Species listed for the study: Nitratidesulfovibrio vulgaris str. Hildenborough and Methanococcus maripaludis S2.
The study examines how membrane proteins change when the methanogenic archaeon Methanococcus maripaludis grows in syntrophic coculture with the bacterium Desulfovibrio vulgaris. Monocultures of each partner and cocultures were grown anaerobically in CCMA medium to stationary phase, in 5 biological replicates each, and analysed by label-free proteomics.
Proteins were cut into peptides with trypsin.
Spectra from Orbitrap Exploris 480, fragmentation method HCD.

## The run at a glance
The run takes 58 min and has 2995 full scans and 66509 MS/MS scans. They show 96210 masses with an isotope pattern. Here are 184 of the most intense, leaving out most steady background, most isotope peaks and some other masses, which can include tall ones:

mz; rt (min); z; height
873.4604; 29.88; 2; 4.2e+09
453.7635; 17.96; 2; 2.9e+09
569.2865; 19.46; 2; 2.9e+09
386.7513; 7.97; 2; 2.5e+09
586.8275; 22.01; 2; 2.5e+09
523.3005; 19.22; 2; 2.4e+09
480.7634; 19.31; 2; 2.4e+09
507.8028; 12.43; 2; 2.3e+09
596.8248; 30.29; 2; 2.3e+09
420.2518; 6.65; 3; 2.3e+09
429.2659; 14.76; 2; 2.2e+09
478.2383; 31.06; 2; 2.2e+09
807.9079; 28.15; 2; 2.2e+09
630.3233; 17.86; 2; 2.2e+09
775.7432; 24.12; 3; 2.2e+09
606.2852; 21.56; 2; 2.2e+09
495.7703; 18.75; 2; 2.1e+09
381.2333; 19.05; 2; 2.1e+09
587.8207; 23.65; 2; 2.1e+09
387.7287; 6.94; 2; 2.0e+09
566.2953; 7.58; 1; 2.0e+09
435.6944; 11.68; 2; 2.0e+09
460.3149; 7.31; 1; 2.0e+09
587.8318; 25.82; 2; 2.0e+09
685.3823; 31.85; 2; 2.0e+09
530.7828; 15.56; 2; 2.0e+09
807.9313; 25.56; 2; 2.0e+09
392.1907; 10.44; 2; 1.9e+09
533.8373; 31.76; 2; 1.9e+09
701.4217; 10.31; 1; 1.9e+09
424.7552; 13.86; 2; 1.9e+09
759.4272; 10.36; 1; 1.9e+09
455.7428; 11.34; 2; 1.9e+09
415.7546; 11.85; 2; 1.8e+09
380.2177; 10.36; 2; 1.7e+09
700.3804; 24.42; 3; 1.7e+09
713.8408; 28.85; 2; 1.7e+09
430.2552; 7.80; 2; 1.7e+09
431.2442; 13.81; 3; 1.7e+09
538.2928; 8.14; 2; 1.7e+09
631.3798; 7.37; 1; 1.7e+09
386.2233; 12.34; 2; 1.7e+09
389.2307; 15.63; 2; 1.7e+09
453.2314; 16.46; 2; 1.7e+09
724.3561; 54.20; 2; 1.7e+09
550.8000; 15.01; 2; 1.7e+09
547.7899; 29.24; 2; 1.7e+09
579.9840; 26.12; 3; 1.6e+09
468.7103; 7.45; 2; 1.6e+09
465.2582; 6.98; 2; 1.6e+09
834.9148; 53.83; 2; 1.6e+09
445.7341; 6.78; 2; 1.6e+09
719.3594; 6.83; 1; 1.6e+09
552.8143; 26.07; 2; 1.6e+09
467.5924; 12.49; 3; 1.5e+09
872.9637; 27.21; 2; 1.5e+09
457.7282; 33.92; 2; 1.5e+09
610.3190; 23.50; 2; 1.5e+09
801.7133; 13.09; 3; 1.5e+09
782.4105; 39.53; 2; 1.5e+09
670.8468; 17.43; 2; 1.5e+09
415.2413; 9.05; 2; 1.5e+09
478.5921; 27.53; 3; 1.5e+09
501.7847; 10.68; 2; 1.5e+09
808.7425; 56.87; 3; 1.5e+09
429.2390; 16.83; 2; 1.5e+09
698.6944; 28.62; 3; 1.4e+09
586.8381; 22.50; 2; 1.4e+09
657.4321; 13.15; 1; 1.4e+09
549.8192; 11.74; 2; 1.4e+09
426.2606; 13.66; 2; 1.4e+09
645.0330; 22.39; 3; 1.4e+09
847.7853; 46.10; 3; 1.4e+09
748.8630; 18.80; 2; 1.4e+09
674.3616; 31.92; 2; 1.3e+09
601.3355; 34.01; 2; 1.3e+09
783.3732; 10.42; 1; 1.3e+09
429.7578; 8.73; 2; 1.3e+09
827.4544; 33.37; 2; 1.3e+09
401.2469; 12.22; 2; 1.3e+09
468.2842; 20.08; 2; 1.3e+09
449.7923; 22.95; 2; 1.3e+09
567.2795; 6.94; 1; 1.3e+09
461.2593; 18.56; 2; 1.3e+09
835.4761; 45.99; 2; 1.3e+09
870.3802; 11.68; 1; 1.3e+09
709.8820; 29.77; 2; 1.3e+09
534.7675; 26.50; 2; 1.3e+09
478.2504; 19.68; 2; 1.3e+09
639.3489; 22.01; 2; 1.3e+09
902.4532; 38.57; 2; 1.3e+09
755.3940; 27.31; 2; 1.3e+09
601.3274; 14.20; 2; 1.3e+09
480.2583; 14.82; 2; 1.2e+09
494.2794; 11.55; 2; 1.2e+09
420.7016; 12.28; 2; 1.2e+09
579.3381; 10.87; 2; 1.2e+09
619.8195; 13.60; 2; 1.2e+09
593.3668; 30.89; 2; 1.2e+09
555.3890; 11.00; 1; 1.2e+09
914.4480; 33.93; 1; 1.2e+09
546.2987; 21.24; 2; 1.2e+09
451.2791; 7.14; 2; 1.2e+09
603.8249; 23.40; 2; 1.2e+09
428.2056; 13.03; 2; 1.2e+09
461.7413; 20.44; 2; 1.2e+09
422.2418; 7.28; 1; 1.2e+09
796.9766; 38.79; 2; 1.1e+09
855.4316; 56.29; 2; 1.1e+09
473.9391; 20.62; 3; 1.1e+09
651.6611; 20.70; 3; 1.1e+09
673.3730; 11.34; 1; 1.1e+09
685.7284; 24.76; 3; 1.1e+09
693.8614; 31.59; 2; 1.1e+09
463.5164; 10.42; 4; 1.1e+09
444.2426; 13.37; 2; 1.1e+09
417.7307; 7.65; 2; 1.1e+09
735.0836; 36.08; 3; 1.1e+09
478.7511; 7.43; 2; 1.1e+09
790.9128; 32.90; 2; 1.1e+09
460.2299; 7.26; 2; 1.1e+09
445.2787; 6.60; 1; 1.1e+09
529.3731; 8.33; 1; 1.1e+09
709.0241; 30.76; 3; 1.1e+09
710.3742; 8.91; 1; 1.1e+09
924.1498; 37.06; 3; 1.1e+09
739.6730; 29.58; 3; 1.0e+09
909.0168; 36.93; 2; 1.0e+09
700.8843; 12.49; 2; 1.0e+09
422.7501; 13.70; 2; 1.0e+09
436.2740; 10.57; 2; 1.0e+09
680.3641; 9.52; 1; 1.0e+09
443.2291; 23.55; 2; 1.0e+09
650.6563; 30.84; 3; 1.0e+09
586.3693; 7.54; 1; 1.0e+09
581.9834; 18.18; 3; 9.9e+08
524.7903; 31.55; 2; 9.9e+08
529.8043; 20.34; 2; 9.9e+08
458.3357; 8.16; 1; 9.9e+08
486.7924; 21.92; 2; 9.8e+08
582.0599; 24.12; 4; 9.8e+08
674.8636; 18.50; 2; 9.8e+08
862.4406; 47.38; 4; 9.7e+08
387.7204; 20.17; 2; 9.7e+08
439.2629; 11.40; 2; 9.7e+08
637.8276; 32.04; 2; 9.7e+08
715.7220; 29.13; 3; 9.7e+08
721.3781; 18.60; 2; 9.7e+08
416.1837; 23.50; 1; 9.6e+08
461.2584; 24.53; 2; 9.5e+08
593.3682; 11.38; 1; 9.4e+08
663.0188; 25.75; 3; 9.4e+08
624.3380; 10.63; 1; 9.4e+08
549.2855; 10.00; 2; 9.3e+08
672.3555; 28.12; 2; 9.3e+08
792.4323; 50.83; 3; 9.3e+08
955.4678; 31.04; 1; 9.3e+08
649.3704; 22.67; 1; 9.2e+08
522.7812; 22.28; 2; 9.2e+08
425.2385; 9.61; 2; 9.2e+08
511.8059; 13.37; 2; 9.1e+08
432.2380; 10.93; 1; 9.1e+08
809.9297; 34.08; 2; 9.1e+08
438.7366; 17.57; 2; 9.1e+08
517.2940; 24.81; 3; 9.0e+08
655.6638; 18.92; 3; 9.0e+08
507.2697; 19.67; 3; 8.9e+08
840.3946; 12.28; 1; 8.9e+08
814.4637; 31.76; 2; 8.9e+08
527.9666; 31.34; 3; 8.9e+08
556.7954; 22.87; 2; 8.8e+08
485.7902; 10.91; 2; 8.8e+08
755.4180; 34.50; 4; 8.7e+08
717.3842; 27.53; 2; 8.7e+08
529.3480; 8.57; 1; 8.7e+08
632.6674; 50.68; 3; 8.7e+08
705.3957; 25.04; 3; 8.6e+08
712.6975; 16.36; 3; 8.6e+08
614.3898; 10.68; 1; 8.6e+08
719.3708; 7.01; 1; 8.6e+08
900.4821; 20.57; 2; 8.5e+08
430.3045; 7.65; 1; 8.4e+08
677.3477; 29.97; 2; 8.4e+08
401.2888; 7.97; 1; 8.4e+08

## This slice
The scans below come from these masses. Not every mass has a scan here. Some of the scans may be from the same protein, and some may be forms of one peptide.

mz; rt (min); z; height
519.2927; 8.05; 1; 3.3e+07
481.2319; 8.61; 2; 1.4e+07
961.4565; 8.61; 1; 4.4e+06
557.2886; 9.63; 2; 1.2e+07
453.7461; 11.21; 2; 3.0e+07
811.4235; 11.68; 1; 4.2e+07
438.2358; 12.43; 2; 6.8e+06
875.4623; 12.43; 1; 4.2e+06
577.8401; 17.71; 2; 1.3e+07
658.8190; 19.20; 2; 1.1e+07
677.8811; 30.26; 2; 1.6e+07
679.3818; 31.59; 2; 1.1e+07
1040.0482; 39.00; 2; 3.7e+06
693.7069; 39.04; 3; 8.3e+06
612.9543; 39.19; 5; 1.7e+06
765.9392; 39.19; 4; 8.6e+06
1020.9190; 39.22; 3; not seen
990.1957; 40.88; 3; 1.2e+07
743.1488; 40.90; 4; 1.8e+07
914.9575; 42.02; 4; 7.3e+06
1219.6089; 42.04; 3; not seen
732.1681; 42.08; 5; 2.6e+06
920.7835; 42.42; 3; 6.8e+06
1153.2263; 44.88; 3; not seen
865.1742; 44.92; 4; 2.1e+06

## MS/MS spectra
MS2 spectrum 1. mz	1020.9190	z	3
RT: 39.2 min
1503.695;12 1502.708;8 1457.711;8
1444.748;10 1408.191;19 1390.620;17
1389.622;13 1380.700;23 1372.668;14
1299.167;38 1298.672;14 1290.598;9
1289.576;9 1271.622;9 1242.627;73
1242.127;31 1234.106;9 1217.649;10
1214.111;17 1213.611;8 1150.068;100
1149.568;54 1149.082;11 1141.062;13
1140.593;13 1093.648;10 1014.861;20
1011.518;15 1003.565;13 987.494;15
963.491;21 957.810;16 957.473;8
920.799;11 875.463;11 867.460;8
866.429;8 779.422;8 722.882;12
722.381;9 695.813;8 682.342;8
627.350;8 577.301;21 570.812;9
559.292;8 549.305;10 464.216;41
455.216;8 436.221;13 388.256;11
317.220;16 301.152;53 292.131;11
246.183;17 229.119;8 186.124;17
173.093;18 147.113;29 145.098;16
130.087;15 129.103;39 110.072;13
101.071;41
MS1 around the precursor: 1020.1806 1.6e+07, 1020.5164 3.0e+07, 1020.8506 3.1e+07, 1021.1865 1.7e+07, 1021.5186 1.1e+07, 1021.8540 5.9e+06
Identified fragments: [(875.463, "y8"), (1003.565, "y9"), (1140.593, "y10"), (570.812, "y10²⁺"), (627.350, "y11²⁺"), (229.119, "b2"), (1093.648, "b19²⁺"), (101.071, "Imm-Q"), (110.072, "Imm-H")]
Top hit: VEIGDILLDRPQVFLVLHKDGTTNVLR [0.60]; alternatively anything else [0.40]

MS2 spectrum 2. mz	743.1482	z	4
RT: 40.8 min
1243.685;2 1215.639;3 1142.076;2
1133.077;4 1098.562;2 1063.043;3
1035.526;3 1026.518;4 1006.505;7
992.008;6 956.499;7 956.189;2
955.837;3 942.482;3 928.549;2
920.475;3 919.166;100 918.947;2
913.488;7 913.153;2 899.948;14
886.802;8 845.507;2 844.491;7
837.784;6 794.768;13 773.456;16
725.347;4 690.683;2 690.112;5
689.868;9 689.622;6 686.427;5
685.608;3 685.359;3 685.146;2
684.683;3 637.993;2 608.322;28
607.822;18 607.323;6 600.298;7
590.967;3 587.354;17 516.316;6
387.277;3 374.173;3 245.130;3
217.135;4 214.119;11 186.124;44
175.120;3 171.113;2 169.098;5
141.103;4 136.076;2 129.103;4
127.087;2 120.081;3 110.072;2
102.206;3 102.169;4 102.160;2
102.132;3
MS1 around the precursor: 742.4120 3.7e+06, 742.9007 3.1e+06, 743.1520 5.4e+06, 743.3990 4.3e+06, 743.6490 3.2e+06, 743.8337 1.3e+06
Identified fragments: [(175.120, "y1"), (387.277, "y3"), (516.316, "y4"), (587.354, "y5"), (686.427, "y6"), (773.456, "y7"), (844.491, "y8"), (794.768, "y22³⁺"), (837.784, "y23³⁺"), (886.802, "y24³⁺"), (919.166, "y25³⁺"), (689.622, "y25⁴⁺"), (214.119, "b2"), (1026.518, "b9"), (942.482, "b17²⁺"), (1006.505, "b18²⁺"), (1063.043, "b19²⁺"), (1098.562, "b20²⁺"), (1142.076, "b21²⁺"), (1133.077, "b21-H2O²⁺"), (186.124, "a2"), (171.113, "internal VA"), (217.135, "internal PF-CO"), (245.130, "internal PF"), (374.173, "internal PFE"), (120.081, "Imm-F"), (689.868, "y25⁴⁺ iso1"), (690.112, "y25⁴⁺ iso2")]
Top hit: NVPFEPGRETLSERAEAQLASVAEVLR isolated at M+1 [0.99]

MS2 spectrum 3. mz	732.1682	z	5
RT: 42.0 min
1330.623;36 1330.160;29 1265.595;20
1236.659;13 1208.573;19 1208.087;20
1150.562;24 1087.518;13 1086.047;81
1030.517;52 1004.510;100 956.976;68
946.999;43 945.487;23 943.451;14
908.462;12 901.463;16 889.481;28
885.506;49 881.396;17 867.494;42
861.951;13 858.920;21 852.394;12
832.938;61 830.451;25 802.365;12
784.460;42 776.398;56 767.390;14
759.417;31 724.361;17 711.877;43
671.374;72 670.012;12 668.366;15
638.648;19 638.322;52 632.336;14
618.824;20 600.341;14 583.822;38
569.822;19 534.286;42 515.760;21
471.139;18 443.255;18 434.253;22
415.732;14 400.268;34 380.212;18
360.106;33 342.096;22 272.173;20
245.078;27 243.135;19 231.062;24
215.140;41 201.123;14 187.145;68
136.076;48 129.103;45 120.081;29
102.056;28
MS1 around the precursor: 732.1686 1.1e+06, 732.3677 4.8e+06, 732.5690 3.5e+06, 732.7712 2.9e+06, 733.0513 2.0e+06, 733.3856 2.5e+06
Identified fragments: [(272.173, "y2"), (400.268, "y3"), (759.417, "y6"), (380.212, "y6²⁺"), (830.451, "y7"), (415.732, "y7²⁺"), (945.487, "y8"), (1236.659, "y10"), (618.824, "y10²⁺"), (668.366, "y11²⁺"), (711.877, "y12²⁺"), (776.398, "y13²⁺"), (832.938, "y14²⁺"), (889.481, "y15²⁺"), (946.999, "y16²⁺"), (1004.510, "y17²⁺"), (670.012, "y17³⁺"), (1086.047, "y18²⁺"), (724.361, "y18³⁺"), (1150.562, "y19²⁺"), (1208.087, "y20²⁺"), (1265.595, "y21²⁺"), (600.341, "b6"), (671.374, "b7"), (784.460, "b8"), (885.506, "b9"), (443.255, "b9²⁺"), (767.390, "y13-H2O²⁺"), (867.494, "b9-H2O"), (434.253, "b9-H2O²⁺"), (187.145, "internal IT-CO"), (215.140, "internal IT"), (231.062, "internal DD"), (243.135, "internal IE"), (245.078, "internal ED"), (342.096, "internal EDD-H2O"), (360.106, "internal EDD"), (102.056, "Imm-E"), (120.081, "Imm-F"), (136.076, "Imm-Y")]
Top hit: AKTAVEAITIEDDEYDDLLESVYKDAPFDKPR [0.99]

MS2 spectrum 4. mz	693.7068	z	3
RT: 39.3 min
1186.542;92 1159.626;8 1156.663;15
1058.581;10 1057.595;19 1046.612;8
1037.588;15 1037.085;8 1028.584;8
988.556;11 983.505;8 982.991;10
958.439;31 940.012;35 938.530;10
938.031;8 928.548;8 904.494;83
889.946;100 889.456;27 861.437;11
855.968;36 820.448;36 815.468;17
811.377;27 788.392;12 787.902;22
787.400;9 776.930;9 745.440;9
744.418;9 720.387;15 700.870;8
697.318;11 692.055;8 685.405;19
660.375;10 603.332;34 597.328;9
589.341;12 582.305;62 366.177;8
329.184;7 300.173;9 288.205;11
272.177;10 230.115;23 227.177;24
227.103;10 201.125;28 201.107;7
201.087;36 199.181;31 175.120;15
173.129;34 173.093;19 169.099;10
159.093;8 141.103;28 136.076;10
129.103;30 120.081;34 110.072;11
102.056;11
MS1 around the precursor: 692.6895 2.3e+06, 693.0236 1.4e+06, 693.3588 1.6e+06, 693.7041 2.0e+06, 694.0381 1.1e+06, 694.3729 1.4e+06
Identified fragments: [(175.120, "y1"), (660.375, "y6"), (589.341, "y10²⁺"), (720.387, "y12²⁺"), (776.930, "y13²⁺"), (820.448, "y14²⁺"), (855.968, "y15²⁺"), (904.494, "y16²⁺"), (603.332, "y16³⁺"), (940.012, "y17²⁺"), (201.087, "b2"), (787.400, "b8"), (173.093, "a2"), (102.056, "Imm-E"), (120.081, "Imm-F")]
Top hit: AEAPASLFDRFTLGEVTVR [0.99]

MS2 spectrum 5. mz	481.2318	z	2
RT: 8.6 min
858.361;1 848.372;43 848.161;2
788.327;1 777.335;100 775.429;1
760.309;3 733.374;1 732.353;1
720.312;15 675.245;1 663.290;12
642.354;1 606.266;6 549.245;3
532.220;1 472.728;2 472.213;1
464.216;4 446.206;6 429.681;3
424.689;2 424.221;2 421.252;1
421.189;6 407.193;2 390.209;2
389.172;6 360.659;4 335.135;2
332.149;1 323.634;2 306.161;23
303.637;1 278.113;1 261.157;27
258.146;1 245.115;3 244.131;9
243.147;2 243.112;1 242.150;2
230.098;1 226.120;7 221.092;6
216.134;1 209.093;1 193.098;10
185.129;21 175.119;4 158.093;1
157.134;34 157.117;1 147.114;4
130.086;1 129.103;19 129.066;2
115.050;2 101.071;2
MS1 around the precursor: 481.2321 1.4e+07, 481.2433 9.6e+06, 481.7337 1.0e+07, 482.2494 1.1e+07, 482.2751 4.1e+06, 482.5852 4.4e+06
Identified fragments: [(175.119, "y1"), (306.161, "y2"), (421.189, "y3"), (549.245, "y4"), (606.266, "y5"), (303.637, "y5²⁺"), (663.290, "y6"), (332.149, "y6²⁺"), (720.312, "y7"), (360.659, "y7²⁺"), (777.335, "y8"), (389.172, "y8²⁺"), (848.372, "y9"), (424.689, "y9²⁺"), (185.129, "b2"), (242.150, "b3"), (158.093, "y1-NH3"), (532.220, "y4-NH3"), (323.634, "y6-NH3²⁺"), (760.309, "y8-NH3"), (157.134, "a2"), (115.050, "internal GG"), (129.066, "internal AG"), (243.112, "internal GGQ"), (101.071, "Imm-Q")]
Top hit: LAGGGGQDMR [0.99]

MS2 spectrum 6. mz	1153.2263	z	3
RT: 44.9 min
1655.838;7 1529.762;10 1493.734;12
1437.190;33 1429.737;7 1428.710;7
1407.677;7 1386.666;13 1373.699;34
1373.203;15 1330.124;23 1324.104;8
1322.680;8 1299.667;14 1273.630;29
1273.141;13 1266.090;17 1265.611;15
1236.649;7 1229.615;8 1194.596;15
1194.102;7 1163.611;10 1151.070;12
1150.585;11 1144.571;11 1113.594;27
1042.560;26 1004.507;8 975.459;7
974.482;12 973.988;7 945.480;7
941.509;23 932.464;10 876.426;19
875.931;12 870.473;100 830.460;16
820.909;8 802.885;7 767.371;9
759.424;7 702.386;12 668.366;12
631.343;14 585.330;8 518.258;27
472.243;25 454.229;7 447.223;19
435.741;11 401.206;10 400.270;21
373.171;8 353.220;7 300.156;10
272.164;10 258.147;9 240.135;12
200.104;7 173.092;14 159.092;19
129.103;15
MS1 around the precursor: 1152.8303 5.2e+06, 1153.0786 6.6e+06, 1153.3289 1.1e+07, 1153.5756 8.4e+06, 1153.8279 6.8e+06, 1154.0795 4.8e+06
Compared with scan 3, the neutral mass is about 199.15 Da lighter. Recurring here: that scan's y6, y7, y8, y10, y11²⁺, y17²⁺, y19²⁺ and y21²⁺.
Identified fragments: [(400.270, "y3"), (258.147, "y4²⁺"), (759.424, "y6"), (830.460, "y7"), (945.480, "y8"), (1236.649, "y10"), (668.366, "y11²⁺"), (1004.507, "y17²⁺"), (1150.585, "y19²⁺"), (1265.611, "y21²⁺"), (1330.124, "y22²⁺"), (1386.666, "y23²⁺"), (1437.190, "y24²⁺"), (1493.734, "y25²⁺"), (173.092, "b2"), (272.164, "b3"), (401.206, "b4"), (472.243, "b5"), (585.330, "b6"), (454.229, "b5-H2O"), (300.156, "internal AVE")]
Top hit: TAVEAITIEDDEYDDLLESVYKDAPFDKPR [0.99]

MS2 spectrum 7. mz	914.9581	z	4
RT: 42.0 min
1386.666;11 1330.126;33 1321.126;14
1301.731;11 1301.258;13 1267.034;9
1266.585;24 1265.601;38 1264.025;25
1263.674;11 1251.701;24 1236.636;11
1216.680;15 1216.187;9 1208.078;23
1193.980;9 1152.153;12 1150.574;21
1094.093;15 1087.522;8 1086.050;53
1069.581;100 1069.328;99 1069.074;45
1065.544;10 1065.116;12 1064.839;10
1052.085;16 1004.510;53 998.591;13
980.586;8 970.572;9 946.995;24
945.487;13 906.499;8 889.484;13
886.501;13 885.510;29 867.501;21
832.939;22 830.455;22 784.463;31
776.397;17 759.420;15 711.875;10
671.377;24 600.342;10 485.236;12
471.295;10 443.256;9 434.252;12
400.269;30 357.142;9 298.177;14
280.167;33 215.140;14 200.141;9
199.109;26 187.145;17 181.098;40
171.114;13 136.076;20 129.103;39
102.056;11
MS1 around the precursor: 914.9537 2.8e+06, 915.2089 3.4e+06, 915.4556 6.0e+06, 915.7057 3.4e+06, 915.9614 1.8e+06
The same neutral mass as scan 3, in a different charge state and at about the same time. Shared peaks include that scan's y14²⁺, y15²⁺, y16²⁺, y17²⁺, y18²⁺, y19²⁺, y20²⁺ and y21²⁺.
Identified fragments: [(400.269, "y3"), (759.420, "y6"), (830.455, "y7"), (945.487, "y8"), (1236.636, "y10"), (711.875, "y12²⁺"), (776.397, "y13²⁺"), (832.939, "y14²⁺"), (889.484, "y15²⁺"), (946.995, "y16²⁺"), (1004.510, "y17²⁺"), (1086.050, "y18²⁺"), (1150.574, "y19²⁺"), (1208.078, "y20²⁺"), (1265.601, "y21²⁺"), (1330.126, "y22²⁺"), (1386.666, "y23²⁺"), (200.141, "b2"), (471.295, "b5"), (600.342, "b6"), (671.377, "b7"), (784.463, "b8"), (885.510, "b9"), (443.256, "b9²⁺"), (998.591, "b10"), (1321.126, "y22-H2O²⁺"), (867.501, "b9-H2O"), (434.252, "b9-H2O²⁺"), (980.586, "b10-H2O"), (171.114, "internal AV"), (187.145, "internal IT-CO"), (215.140, "internal IT"), (102.056, "Imm-E"), (136.076, "Imm-Y")]
Top hit: AKTAVEAITIEDDEYDDLLESVYKDAPFDKPR [0.99]

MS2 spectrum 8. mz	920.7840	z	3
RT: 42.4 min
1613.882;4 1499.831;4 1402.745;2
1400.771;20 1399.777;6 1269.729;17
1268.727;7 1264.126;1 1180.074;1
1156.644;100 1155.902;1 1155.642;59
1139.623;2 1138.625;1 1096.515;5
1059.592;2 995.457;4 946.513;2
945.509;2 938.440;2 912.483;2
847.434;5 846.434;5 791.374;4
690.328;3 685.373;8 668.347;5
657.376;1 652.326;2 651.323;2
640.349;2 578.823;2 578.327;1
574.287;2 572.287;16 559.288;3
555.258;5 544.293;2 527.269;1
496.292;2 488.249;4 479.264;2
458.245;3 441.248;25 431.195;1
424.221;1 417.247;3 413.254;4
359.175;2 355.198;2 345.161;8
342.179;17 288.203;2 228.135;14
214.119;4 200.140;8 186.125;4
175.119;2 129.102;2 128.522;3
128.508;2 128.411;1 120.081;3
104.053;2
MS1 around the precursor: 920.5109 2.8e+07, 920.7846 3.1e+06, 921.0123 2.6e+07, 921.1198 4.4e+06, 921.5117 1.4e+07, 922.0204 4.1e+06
Identified fragments: [(175.119, "y1"), (488.249, "y4"), (559.288, "y5"), (690.328, "y6"), (791.374, "y7"), (938.440, "y8"), (995.457, "y9"), (1096.515, "y10"), (104.053, "Imm-M"), (120.081, "Imm-F")]
Top hit: FSPAFDTSLDKVDAAVTGFTMAPESR [0.90]
Likely co-fragmented peptide: NINVMIPLVTNVDEIR, charge 2, m/z 920.51; its peaks: b2 228.135, y2 288.203, b3 342.179, y3 417.247, b4 441.248, b5 572.287, b6 685.373, y7 846.434, y8 945.509, y10 1155.642, y11 1268.727

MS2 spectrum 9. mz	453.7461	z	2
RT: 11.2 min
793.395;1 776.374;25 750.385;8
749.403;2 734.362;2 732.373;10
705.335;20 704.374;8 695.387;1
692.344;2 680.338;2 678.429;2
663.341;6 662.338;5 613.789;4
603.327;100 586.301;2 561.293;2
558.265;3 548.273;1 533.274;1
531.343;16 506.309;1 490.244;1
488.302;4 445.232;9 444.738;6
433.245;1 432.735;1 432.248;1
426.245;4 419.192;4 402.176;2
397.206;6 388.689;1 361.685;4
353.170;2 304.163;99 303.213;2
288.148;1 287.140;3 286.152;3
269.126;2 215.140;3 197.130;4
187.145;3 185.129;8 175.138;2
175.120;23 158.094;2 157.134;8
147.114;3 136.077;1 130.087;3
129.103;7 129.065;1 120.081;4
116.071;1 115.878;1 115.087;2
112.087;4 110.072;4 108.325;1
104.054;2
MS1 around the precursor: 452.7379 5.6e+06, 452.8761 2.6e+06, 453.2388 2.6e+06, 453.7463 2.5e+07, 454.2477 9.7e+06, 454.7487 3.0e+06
Identified fragments: [(175.120, "y1"), (304.163, "y2"), (419.192, "y3"), (288.148, "y4²⁺"), (361.685, "y5²⁺"), (793.395, "y6"), (397.206, "y6²⁺"), (185.129, "b2"), (488.302, "b4"), (603.327, "b5"), (732.373, "b6"), (158.094, "y1-NH3"), (286.152, "y2-H2O"), (287.140, "y2-NH3"), (558.265, "y4-NH3"), (705.335, "y5-NH3"), (353.170, "y5-NH3²⁺"), (776.374, "y6-NH3"), (388.689, "y6-NH3²⁺"), (586.301, "b5-NH3"), (157.134, "a2"), (704.374, "a6"), (444.738, "p-H2O²⁺"), (445.232, "p-NH3²⁺"), (490.244, "internal AFRD"), (112.087, "Imm-R-NH3"), (120.081, "Imm-F")]
Top hit: IAFRDER [0.99]

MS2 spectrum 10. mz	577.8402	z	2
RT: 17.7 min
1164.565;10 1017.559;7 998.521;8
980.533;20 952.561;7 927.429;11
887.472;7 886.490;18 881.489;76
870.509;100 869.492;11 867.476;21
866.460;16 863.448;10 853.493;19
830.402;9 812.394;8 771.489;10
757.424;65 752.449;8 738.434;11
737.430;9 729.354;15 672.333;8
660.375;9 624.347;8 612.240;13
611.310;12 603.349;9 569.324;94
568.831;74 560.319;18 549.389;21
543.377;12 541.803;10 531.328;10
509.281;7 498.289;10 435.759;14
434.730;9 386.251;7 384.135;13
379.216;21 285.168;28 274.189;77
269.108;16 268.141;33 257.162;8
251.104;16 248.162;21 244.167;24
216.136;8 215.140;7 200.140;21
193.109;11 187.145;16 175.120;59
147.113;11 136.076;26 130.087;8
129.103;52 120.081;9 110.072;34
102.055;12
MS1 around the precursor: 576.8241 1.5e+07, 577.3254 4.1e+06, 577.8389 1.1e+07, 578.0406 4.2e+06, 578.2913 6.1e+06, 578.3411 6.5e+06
Identified fragments: [(175.120, "y1"), (274.189, "y2"), (603.349, "y5"), (870.509, "y8"), (435.759, "y8²⁺"), (285.168, "b2"), (752.449, "b7"), (881.489, "b8"), (257.162, "y2-NH3"), (268.141, "b2-NH3"), (853.493, "a8"), (568.831, "p-H2O²⁺"), (569.324, "p-NH3²⁺"), (102.055, "Imm-E")]
Top hit: QRPGLSLEVR [0.99]
Likely co-fragmented peptide: LGRSEEGTTTLDYEPEEVKR, charge 4, m/z 578.04; its peaks: y4 531.328, y5 660.375, b6 672.333, b7 729.354, y6 757.424, b8 830.402, y9 1164.565

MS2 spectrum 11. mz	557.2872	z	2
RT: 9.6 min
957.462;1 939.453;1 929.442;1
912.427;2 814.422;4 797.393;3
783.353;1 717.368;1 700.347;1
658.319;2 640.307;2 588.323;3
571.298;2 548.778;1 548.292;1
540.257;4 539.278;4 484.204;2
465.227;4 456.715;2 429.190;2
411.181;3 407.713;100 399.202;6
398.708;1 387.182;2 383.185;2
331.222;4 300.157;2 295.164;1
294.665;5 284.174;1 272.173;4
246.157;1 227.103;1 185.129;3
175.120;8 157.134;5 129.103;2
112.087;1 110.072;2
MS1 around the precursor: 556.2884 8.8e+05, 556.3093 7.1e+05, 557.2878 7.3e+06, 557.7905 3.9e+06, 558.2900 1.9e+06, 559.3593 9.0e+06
Identified fragments: [(175.120, "y1"), (331.222, "y2"), (588.323, "y5"), (294.665, "y5²⁺"), (717.368, "y6"), (814.422, "y7"), (407.713, "y7²⁺"), (929.442, "y8"), (465.227, "y8²⁺"), (185.129, "b2"), (300.157, "b3"), (783.353, "b8"), (939.453, "b9"), (571.298, "y5-NH3"), (700.347, "y6-NH3"), (797.393, "y7-NH3"), (398.708, "y7-H2O²⁺"), (399.202, "y7-NH3²⁺"), (912.427, "y8-NH3"), (456.715, "y8-NH3²⁺"), (157.134, "a2"), (548.778, "p-NH3²⁺"), (227.103, "internal PE"), (484.204, "internal PEGAE"), (640.307, "internal PEGAER"), (112.087, "Imm-R-NH3")]
Top hit: ALDPEGAERR [0.99]

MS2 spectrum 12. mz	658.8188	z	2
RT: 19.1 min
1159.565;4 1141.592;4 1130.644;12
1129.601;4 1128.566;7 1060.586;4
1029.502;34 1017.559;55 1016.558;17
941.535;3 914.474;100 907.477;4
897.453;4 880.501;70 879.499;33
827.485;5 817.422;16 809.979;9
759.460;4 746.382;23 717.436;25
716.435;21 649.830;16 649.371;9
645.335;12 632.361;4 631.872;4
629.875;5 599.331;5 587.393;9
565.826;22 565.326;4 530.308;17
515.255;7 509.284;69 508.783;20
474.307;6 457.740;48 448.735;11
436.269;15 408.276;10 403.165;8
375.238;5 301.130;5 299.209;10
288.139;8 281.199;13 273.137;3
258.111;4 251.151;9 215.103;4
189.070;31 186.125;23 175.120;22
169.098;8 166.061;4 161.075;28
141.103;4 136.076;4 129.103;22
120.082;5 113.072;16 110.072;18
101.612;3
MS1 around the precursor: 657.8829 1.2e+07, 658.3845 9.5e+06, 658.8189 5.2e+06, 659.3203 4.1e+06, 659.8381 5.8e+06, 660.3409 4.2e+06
Identified fragments: [(175.120, "y1"), (530.308, "y5"), (645.335, "y6"), (746.382, "y7"), (817.422, "y8"), (914.474, "y9"), (457.740, "y9²⁺"), (1029.502, "y10"), (515.255, "y10²⁺"), (1128.566, "y11"), (189.070, "b2"), (288.139, "b3"), (403.165, "b4"), (897.453, "y9-NH3"), (448.735, "y9-H2O²⁺"), (161.075, "a2")]
Top hit: GMVDPATDGQGLR [0.99]
Likely co-fragmented peptide: GKIHYEIVSIR, charge 2, m/z 657.88; its peaks: b2 186.125, b3 299.209, y3 375.238, b4 436.269, y4 474.307, y5 587.393, b5 599.331, y6 716.435, y7 879.499, y8 1016.558

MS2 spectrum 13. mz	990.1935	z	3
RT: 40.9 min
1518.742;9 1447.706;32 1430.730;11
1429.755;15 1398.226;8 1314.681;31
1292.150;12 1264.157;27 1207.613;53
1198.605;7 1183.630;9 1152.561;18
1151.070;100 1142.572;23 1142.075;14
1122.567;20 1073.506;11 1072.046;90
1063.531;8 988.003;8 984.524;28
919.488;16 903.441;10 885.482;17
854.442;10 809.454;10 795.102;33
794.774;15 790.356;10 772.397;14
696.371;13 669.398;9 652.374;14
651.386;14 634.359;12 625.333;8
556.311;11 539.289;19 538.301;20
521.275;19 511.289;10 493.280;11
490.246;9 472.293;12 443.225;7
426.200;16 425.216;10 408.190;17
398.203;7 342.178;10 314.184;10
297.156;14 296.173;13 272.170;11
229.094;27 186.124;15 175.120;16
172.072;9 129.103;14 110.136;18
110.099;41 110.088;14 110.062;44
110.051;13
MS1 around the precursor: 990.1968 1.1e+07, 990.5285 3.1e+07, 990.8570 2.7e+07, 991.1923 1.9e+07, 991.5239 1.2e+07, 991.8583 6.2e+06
Identified fragments: [(175.120, "y1"), (1142.075, "b21²⁺"), (669.398, "y6-NH3"), (634.359, "y12-H2O²⁺"), (186.124, "a2"), (984.524, "p-NH3³⁺"), (1142.572, "b21²⁺ iso1")]
Top hit: NVPFEPGRETLSERAEAQLASVAEVLR [0.60]; alternatively anything else [0.40]

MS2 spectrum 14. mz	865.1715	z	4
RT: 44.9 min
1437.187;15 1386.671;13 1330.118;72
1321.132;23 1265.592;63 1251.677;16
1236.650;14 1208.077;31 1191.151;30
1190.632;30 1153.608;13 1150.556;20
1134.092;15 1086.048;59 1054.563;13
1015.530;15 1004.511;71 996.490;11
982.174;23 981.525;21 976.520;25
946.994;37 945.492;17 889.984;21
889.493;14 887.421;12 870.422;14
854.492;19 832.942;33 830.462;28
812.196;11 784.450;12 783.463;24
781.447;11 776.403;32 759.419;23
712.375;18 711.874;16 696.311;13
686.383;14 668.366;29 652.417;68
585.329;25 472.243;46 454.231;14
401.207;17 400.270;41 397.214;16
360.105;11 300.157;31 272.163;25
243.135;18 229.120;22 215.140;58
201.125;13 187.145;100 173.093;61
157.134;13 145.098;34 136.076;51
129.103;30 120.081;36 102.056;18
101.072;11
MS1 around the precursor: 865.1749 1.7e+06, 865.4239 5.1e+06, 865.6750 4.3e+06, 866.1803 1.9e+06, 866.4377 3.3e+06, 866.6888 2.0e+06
Same neutral mass as scan 6, at another charge and at about the same time. Shared peaks include scan 6's y8, y10, y11²⁺, y17²⁺, y21²⁺, y22²⁺, y23²⁺ and y24²⁺.
Identified fragments: [(400.270, "y3"), (759.419, "y6"), (830.462, "y7"), (945.492, "y8"), (1236.650, "y10"), (668.366, "y11²⁺"), (711.874, "y12²⁺"), (776.403, "y13²⁺"), (832.942, "y14²⁺"), (889.493, "y15²⁺"), (946.994, "y16²⁺"), (1004.511, "y17²⁺"), (1086.048, "y18²⁺"), (1150.556, "y19²⁺"), (1208.077, "y20²⁺"), (1265.592, "y21²⁺"), (1330.118, "y22²⁺"), (1386.671, "y23²⁺"), (1437.187, "y24²⁺"), (173.093, "b2"), (272.163, "b3"), (401.207, "b4"), (472.243, "b5"), (585.329, "b6"), (686.383, "b7"), (1321.132, "y22-H2O²⁺"), (454.231, "b5-H2O"), (781.447, "b8-H2O"), (145.098, "a2"), (187.145, "internal IT-CO"), (201.125, "internal VE-CO"), (215.140, "internal IT"), (229.120, "internal VE"), (243.135, "internal IE"), (300.157, "internal AVE"), (360.105, "internal EDD"), (102.056, "Imm-E"), (120.081, "Imm-F"), (136.076, "Imm-Y"), (712.375, "y12²⁺ iso1")]
Top hit: TAVEAITIEDDEYDDLLESVYKDAPFDKPR [0.99]

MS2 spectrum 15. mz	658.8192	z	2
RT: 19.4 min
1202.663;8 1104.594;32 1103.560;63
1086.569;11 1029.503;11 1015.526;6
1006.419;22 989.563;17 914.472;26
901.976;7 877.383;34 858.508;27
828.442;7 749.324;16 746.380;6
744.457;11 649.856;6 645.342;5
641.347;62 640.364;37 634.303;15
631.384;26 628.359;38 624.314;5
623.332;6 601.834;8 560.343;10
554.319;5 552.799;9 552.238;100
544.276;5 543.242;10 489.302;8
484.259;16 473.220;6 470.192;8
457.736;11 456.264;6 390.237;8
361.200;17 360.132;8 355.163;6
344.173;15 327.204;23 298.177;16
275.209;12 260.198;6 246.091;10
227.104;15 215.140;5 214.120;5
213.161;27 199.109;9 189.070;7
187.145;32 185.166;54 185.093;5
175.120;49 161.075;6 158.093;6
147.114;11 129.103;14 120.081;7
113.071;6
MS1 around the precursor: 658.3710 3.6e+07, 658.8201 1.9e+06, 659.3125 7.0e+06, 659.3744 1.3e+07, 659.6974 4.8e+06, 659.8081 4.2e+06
The same precursor as scan 12 and at about the same time. Shared peaks include that scan's b2, y1, y6, y7, y9, y9²⁺ and y10.
Identified fragments: [(175.120, "y1"), (645.342, "y6"), (746.380, "y7"), (914.472, "y9"), (457.736, "y9²⁺"), (1029.503, "y10"), (189.070, "b2"), (158.093, "y1-NH3"), (456.264, "y4-NH3"), (161.075, "a2")]
Top hit: GMVDPATDGQGLR [0.90]

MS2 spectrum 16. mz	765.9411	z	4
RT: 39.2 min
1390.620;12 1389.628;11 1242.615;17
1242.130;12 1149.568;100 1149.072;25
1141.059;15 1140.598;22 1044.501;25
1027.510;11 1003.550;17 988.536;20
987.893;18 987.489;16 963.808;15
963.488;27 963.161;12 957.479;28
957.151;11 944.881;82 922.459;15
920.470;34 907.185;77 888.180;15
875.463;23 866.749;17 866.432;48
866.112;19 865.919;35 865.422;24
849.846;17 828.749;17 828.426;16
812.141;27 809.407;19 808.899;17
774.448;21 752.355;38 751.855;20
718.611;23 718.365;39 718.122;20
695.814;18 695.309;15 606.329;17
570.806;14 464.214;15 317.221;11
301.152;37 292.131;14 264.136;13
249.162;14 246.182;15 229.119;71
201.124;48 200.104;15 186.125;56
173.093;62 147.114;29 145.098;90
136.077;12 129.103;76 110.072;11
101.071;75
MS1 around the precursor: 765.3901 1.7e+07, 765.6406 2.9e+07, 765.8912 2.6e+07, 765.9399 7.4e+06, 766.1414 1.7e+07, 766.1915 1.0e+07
Identified fragments: [(875.463, "y8"), (1003.550, "y9"), (570.806, "y10²⁺"), (774.448, "y20³⁺"), (812.141, "y21³⁺"), (849.846, "y22³⁺"), (888.180, "y23³⁺"), (907.185, "y24³⁺"), (944.881, "y25³⁺"), (987.893, "y26³⁺"), (229.119, "b2"), (201.124, "a2"), (301.152, "internal KDG"), (101.071, "Imm-Q"), (110.072, "Imm-H")]
Top hit: VEIGDILLDRPQVFLVLHKDGTTNVLR [0.90]

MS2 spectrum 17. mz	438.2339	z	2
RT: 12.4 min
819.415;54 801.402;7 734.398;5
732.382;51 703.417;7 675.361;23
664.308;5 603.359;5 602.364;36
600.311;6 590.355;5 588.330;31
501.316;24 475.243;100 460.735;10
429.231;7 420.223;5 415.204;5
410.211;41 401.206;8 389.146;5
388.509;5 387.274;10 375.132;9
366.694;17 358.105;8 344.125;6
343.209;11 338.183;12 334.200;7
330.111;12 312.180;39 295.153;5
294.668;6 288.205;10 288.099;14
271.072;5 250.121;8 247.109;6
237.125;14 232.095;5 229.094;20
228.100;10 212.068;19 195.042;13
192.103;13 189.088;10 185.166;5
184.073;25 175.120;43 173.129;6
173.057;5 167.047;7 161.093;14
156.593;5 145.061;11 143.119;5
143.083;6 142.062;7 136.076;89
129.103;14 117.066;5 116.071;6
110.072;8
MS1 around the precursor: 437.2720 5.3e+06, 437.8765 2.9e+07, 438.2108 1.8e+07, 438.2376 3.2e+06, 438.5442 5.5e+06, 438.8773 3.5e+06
Identified fragments: [(175.120, "y1"), (288.205, "y2"), (387.274, "y3"), (501.316, "y4"), (602.364, "y5"), (703.417, "y6"), (173.057, "b2"), (343.209, "y6-H2O²⁺"), (145.061, "a2"), (429.231, "p-H2O²⁺")]
Top hit: DGTTNVLR [0.99]
Likely co-fragmented peptide: NNYTSGSIYHR, charge 3, m/z 437.88; its peaks: b2 229.094, y2 312.180, y3 475.243, y4 588.330, y5 675.361, y6 732.382, y7 819.415

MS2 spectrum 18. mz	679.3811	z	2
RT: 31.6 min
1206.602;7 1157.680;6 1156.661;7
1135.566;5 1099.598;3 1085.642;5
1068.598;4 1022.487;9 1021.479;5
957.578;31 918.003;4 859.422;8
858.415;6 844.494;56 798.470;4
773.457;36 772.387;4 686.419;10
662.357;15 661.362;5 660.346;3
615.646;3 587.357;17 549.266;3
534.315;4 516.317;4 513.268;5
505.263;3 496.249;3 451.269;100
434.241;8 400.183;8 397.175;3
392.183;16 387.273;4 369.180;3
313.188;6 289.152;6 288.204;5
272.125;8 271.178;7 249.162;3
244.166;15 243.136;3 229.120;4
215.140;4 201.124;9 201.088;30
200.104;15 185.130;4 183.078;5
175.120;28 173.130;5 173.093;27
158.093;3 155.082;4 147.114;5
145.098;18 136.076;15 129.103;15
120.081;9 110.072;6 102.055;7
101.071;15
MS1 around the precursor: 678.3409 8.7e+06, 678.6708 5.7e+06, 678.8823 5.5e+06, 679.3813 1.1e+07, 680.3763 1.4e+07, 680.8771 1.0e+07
Identified fragments: [(175.120, "y1"), (288.204, "y2"), (387.273, "y3"), (516.317, "y4"), (587.357, "y5"), (686.419, "y6"), (773.457, "y7"), (844.494, "y8"), (957.578, "y9"), (1085.642, "y10"), (201.088, "b2"), (272.125, "b3"), (400.183, "b4"), (513.268, "b5"), (158.093, "y1-NH3"), (271.178, "y2-NH3"), (534.315, "y10-H2O²⁺"), (183.078, "b2-H2O"), (173.093, "a2"), (185.130, "internal LA"), (200.104, "internal AQ"), (201.124, "internal EV-CO"), (229.120, "internal EV"), (313.188, "internal AQL"), (101.071, "Imm-Q"), (102.055, "Imm-E")]
Top hit: AEAQLASVAEVLR isolated at M+1 [0.99]

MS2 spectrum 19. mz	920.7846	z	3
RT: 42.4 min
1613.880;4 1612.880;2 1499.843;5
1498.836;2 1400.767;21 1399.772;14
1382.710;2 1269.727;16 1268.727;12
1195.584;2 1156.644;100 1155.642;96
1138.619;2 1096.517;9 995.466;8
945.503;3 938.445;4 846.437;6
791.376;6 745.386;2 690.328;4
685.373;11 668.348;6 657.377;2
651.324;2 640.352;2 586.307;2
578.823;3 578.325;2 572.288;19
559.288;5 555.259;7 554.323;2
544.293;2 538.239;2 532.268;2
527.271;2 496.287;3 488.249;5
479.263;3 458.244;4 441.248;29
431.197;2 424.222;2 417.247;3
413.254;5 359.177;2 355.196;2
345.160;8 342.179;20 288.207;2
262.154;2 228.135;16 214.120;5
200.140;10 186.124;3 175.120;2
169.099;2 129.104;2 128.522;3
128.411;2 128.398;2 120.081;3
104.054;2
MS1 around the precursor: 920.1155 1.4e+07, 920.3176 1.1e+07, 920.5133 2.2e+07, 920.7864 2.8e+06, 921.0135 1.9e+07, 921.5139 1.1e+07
The same precursor as scan 8 and at about the same time. Recurring here: scan 8's y1, y4, y5, y6, y7, y8, y9 and y10.
Identified fragments: [(175.120, "y1"), (262.154, "y2"), (488.249, "y4"), (559.288, "y5"), (690.328, "y6"), (791.376, "y7"), (938.445, "y8"), (995.466, "y9"), (1096.517, "y10"), (1195.584, "y11"), (104.054, "Imm-M"), (120.081, "Imm-F")]
Top hit: FSPAFDTSLDKVDAAVTGFTMAPESR [0.90]
Likely co-fragmented peptide: NINVMIPLVTNVDEIR, charge 2, m/z 920.51; its peaks: b2 228.135, y2 288.207, b3 342.179, y3 417.247, b4 441.248, b5 572.288, b6 685.373, y6 745.386, y7 846.437, y8 945.503, y10 1155.642, y11 1268.727, y12 1399.772, y13 1498.836, y14 1612.880

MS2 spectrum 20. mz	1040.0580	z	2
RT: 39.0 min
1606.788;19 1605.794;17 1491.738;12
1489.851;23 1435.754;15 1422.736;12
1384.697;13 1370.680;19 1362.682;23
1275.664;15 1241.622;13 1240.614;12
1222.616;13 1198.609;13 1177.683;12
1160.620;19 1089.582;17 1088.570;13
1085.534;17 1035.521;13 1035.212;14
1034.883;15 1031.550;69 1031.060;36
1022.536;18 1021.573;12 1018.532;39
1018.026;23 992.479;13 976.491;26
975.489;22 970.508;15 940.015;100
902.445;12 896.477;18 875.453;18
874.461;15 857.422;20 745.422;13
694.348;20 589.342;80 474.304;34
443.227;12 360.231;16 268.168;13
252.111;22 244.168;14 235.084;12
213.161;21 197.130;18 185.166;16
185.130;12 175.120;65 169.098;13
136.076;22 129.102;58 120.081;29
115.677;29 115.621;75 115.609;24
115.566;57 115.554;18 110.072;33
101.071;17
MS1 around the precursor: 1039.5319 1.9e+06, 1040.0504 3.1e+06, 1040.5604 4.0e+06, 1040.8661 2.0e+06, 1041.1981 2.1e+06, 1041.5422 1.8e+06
The same neutral mass as scan 4, at another charge and at about the same time. The peaks in common include scan 4's y1, y10²⁺ and y17²⁺.
Identified fragments: [(175.120, "y1"), (474.304, "y4"), (1021.573, "y9"), (1177.683, "y10"), (589.342, "y10²⁺"), (940.015, "y17²⁺"), (902.445, "b9"), (1605.794, "b15"), (1275.664, "y11-NH3"), (1422.736, "y12-NH3"), (1031.060, "p-H2O²⁺"), (1031.550, "p-NH3²⁺"), (120.081, "Imm-F"), (1606.788, "b15 iso1")]
Top hit: AEAPASLFDRFTLGEVTVR [0.90]

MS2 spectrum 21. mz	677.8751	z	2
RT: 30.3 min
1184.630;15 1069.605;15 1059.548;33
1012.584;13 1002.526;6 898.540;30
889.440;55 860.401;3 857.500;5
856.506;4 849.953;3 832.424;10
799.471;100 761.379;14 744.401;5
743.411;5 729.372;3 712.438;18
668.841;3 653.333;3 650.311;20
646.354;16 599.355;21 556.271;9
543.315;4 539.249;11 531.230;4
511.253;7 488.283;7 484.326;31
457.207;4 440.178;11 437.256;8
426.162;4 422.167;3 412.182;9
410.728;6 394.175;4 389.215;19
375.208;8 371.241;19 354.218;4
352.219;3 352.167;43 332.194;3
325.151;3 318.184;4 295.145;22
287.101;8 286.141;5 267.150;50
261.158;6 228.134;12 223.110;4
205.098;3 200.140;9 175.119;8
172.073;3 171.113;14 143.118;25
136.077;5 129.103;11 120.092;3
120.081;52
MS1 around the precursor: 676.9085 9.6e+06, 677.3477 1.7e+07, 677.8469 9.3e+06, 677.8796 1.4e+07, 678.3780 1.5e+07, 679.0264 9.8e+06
Identified fragments: [(175.119, "y1"), (371.241, "y3"), (484.326, "y4"), (599.355, "y5"), (712.438, "y6"), (799.471, "y7"), (898.540, "y8"), (1012.584, "y9"), (1069.605, "y10"), (1184.630, "y11"), (171.113, "b2"), (286.141, "b3"), (457.207, "b5"), (556.271, "b6"), (354.218, "y3-NH3"), (325.151, "b4-H2O"), (440.178, "b5-NH3"), (539.249, "b6-NH3"), (143.118, "a2"), (172.073, "internal GN"), (287.101, "internal DGN")]
Top hit: GLDGNVSIDLPVR [0.99]
Likely co-fragmented peptide: FFGLGADGTVGANK, charge 2, m/z 677.35; its peaks: y2 261.158, b2 295.145, y3 332.194, b3 352.167, y4 389.215, y5 488.283, y7 646.354, y8 761.379, y9 832.424, y10 889.440, y11 1002.526, y12 1059.548

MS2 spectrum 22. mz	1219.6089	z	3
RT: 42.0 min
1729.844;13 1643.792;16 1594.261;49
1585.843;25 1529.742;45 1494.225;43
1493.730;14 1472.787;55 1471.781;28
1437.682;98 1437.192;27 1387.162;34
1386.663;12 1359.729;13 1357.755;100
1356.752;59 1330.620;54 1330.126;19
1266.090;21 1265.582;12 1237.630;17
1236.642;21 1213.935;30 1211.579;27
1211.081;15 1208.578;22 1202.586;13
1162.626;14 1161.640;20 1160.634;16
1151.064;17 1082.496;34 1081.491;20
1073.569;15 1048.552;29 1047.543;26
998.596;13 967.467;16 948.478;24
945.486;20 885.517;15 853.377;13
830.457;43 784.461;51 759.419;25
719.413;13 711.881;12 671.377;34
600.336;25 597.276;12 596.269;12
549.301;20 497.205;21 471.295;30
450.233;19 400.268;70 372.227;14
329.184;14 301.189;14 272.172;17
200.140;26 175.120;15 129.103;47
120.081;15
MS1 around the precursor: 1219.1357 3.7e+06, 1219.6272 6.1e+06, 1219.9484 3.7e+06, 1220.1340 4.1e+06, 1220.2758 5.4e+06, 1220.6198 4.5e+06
Same neutral mass as scan 3, in a different charge state and at about the same time. The peaks in common include that scan's y2, y3, y6, y7, y8, y10, y12²⁺ and y21²⁺.
Identified fragments: [(175.120, "y1"), (272.172, "y2"), (400.268, "y3"), (759.419, "y6"), (830.457, "y7"), (945.486, "y8"), (1073.569, "y9"), (1236.642, "y10"), (711.881, "y12²⁺"), (1265.582, "y21²⁺"), (1330.126, "y22²⁺"), (1386.663, "y23²⁺"), (1437.192, "y24²⁺"), (1493.730, "y25²⁺"), (200.140, "b2"), (301.189, "b3"), (372.227, "b4"), (471.295, "b5"), (600.336, "b6"), (671.377, "b7"), (784.461, "b8"), (885.517, "b9"), (998.596, "b10"), (1211.081, "b22²⁺"), (1202.586, "b22-NH3²⁺"), (1213.935, "p-NH3³⁺"), (120.081, "Imm-F"), (1211.579, "b22²⁺ iso1"), (1266.090, "y21²⁺ iso1"), (1330.620, "y22²⁺ iso1"), (1387.162, "y23²⁺ iso1"), (1494.225, "y25²⁺ iso1")]
Top hit: AKTAVEAITIEDDEYDDLLESVYKDAPFDKPR [0.99]
Likely co-fragmented peptide: YGFEVEQLDPVIVNDAVVSSTR, charge 2, m/z 1219.13; its peaks: y4 450.233, b4 497.205, y5 549.301, y7 719.413, b7 853.377, y9 948.478, y10 1047.543, b9 1081.491, y11 1160.634, y13 1356.752, y14 1471.781

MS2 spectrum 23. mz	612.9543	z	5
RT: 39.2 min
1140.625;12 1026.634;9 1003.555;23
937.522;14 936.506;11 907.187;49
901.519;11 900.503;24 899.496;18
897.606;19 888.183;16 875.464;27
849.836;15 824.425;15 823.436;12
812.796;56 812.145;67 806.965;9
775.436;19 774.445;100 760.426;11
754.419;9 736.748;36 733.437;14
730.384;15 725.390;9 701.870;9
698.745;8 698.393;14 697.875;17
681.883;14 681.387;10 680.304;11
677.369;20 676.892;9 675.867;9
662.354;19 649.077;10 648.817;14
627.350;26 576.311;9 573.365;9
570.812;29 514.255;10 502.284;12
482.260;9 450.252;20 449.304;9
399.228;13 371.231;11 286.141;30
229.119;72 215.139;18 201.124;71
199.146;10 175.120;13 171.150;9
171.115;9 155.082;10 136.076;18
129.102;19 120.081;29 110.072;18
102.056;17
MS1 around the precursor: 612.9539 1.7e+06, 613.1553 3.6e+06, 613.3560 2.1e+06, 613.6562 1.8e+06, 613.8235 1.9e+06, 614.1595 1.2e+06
Same neutral mass as scan 16, at another charge and at about the same time. Recurring here: that scan's y8, y9, y10²⁺, y20³⁺, y21³⁺, y22³⁺, y23³⁺ and y24³⁺.
Identified fragments: [(175.120, "y1"), (760.426, "y7"), (875.464, "y8"), (1003.555, "y9"), (502.284, "y9²⁺"), (1140.625, "y10"), (570.812, "y10²⁺"), (627.350, "y11²⁺"), (676.892, "y12²⁺"), (733.437, "y13²⁺"), (806.965, "y14²⁺"), (698.393, "y18³⁺"), (736.748, "y19³⁺"), (774.445, "y20³⁺"), (812.145, "y21³⁺"), (849.836, "y22³⁺"), (888.183, "y23³⁺"), (907.187, "y24³⁺"), (229.119, "b2"), (399.228, "b4"), (514.255, "b5"), (201.124, "a2"), (371.231, "a4"), (171.115, "internal IG"), (286.141, "internal IGD"), (102.056, "Imm-E"), (110.072, "Imm-H"), (120.081, "Imm-F")]
Top hit: VEIGDILLDRPQVFLVLHKDGTTNVLR [0.99]

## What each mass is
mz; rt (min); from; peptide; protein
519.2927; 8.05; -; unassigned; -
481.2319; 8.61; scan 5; LAGGGGQDMR; DUF748 domain-containing protein (Q72DG8)
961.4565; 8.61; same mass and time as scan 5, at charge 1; LAGGGGQDMR; DUF748 domain-containing protein (Q72DG8)
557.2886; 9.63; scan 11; ALDPEGAERR; DUF748 domain-containing protein (Q72DG8)
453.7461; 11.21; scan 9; IAFRDER; DUF748 domain-containing protein (Q72DG8)
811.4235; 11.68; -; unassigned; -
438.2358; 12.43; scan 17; DGTTNVLR; DUF748 domain-containing protein (Q72DG8)
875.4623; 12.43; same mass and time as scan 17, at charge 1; DGTTNVLR; DUF748 domain-containing protein (Q72DG8)
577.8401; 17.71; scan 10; QRPGLSLEVR; DUF748 domain-containing protein (Q72DG8)
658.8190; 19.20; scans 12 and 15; GMVDPATDGQGLR; DUF748 domain-containing protein (Q72DG8)
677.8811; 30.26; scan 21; GLDGNVSIDLPVR; DUF748 domain-containing protein (Q72DG8)
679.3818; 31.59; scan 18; AEAQLASVAEVLR isolated at M+1; DUF748 domain-containing protein (Q72DG8)
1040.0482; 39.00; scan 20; AEAPASLFDRFTLGEVTVR; DUF748 domain-containing protein (Q72DG8)
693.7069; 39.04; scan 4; AEAPASLFDRFTLGEVTVR; DUF748 domain-containing protein (Q72DG8)
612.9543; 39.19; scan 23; VEIGDILLDRPQVFLVLHKDGTTNVLR; DUF748 domain-containing protein (Q72DG8)
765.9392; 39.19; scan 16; VEIGDILLDRPQVFLVLHKDGTTNVLR; DUF748 domain-containing protein (Q72DG8)
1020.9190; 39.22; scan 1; VEIGDILLDRPQVFLVLHKDGTTNVLR (uncertain); DUF748 domain-containing protein (Q72DG8), if the peptide is right
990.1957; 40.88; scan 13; NVPFEPGRETLSERAEAQLASVAEVLR (uncertain); DUF748 domain-containing protein (Q72DG8), if the peptide is right
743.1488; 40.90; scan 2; NVPFEPGRETLSERAEAQLASVAEVLR isolated at M+1; DUF748 domain-containing protein (Q72DG8)
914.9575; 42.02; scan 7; AKTAVEAITIEDDEYDDLLESVYKDAPFDKPR; DUF748 domain-containing protein (Q72DG8)
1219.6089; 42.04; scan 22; AKTAVEAITIEDDEYDDLLESVYKDAPFDKPR; DUF748 domain-containing protein (Q72DG8)
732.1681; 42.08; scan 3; AKTAVEAITIEDDEYDDLLESVYKDAPFDKPR; DUF748 domain-containing protein (Q72DG8)
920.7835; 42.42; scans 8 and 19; FSPAFDTSLDKVDAAVTGFTMAPESR; DUF748 domain-containing protein (Q72DG8)
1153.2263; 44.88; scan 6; TAVEAITIEDDEYDDLLESVYKDAPFDKPR; DUF748 domain-containing protein (Q72DG8)
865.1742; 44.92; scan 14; TAVEAITIEDDEYDDLLESVYKDAPFDKPR; DUF748 domain-containing protein (Q72DG8)

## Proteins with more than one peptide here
- Scans 2, 3, 4, 5, 6, 7, 8, 9, 10, 11, 12, 14, 15, 16, 17, 18, 19, 20, 21, 22 and 23: 14 peptides of DUF748 domain-containing protein (DVU_0961, Q72DG8, Nitratidesulfovibrio vulgaris). These scans cover residues 847-883, 955-973, 977-1009, 1118-1130, 1169-1228 and 1250-1281 of its 1354 residues. Scans 1 and 13 may belong here too.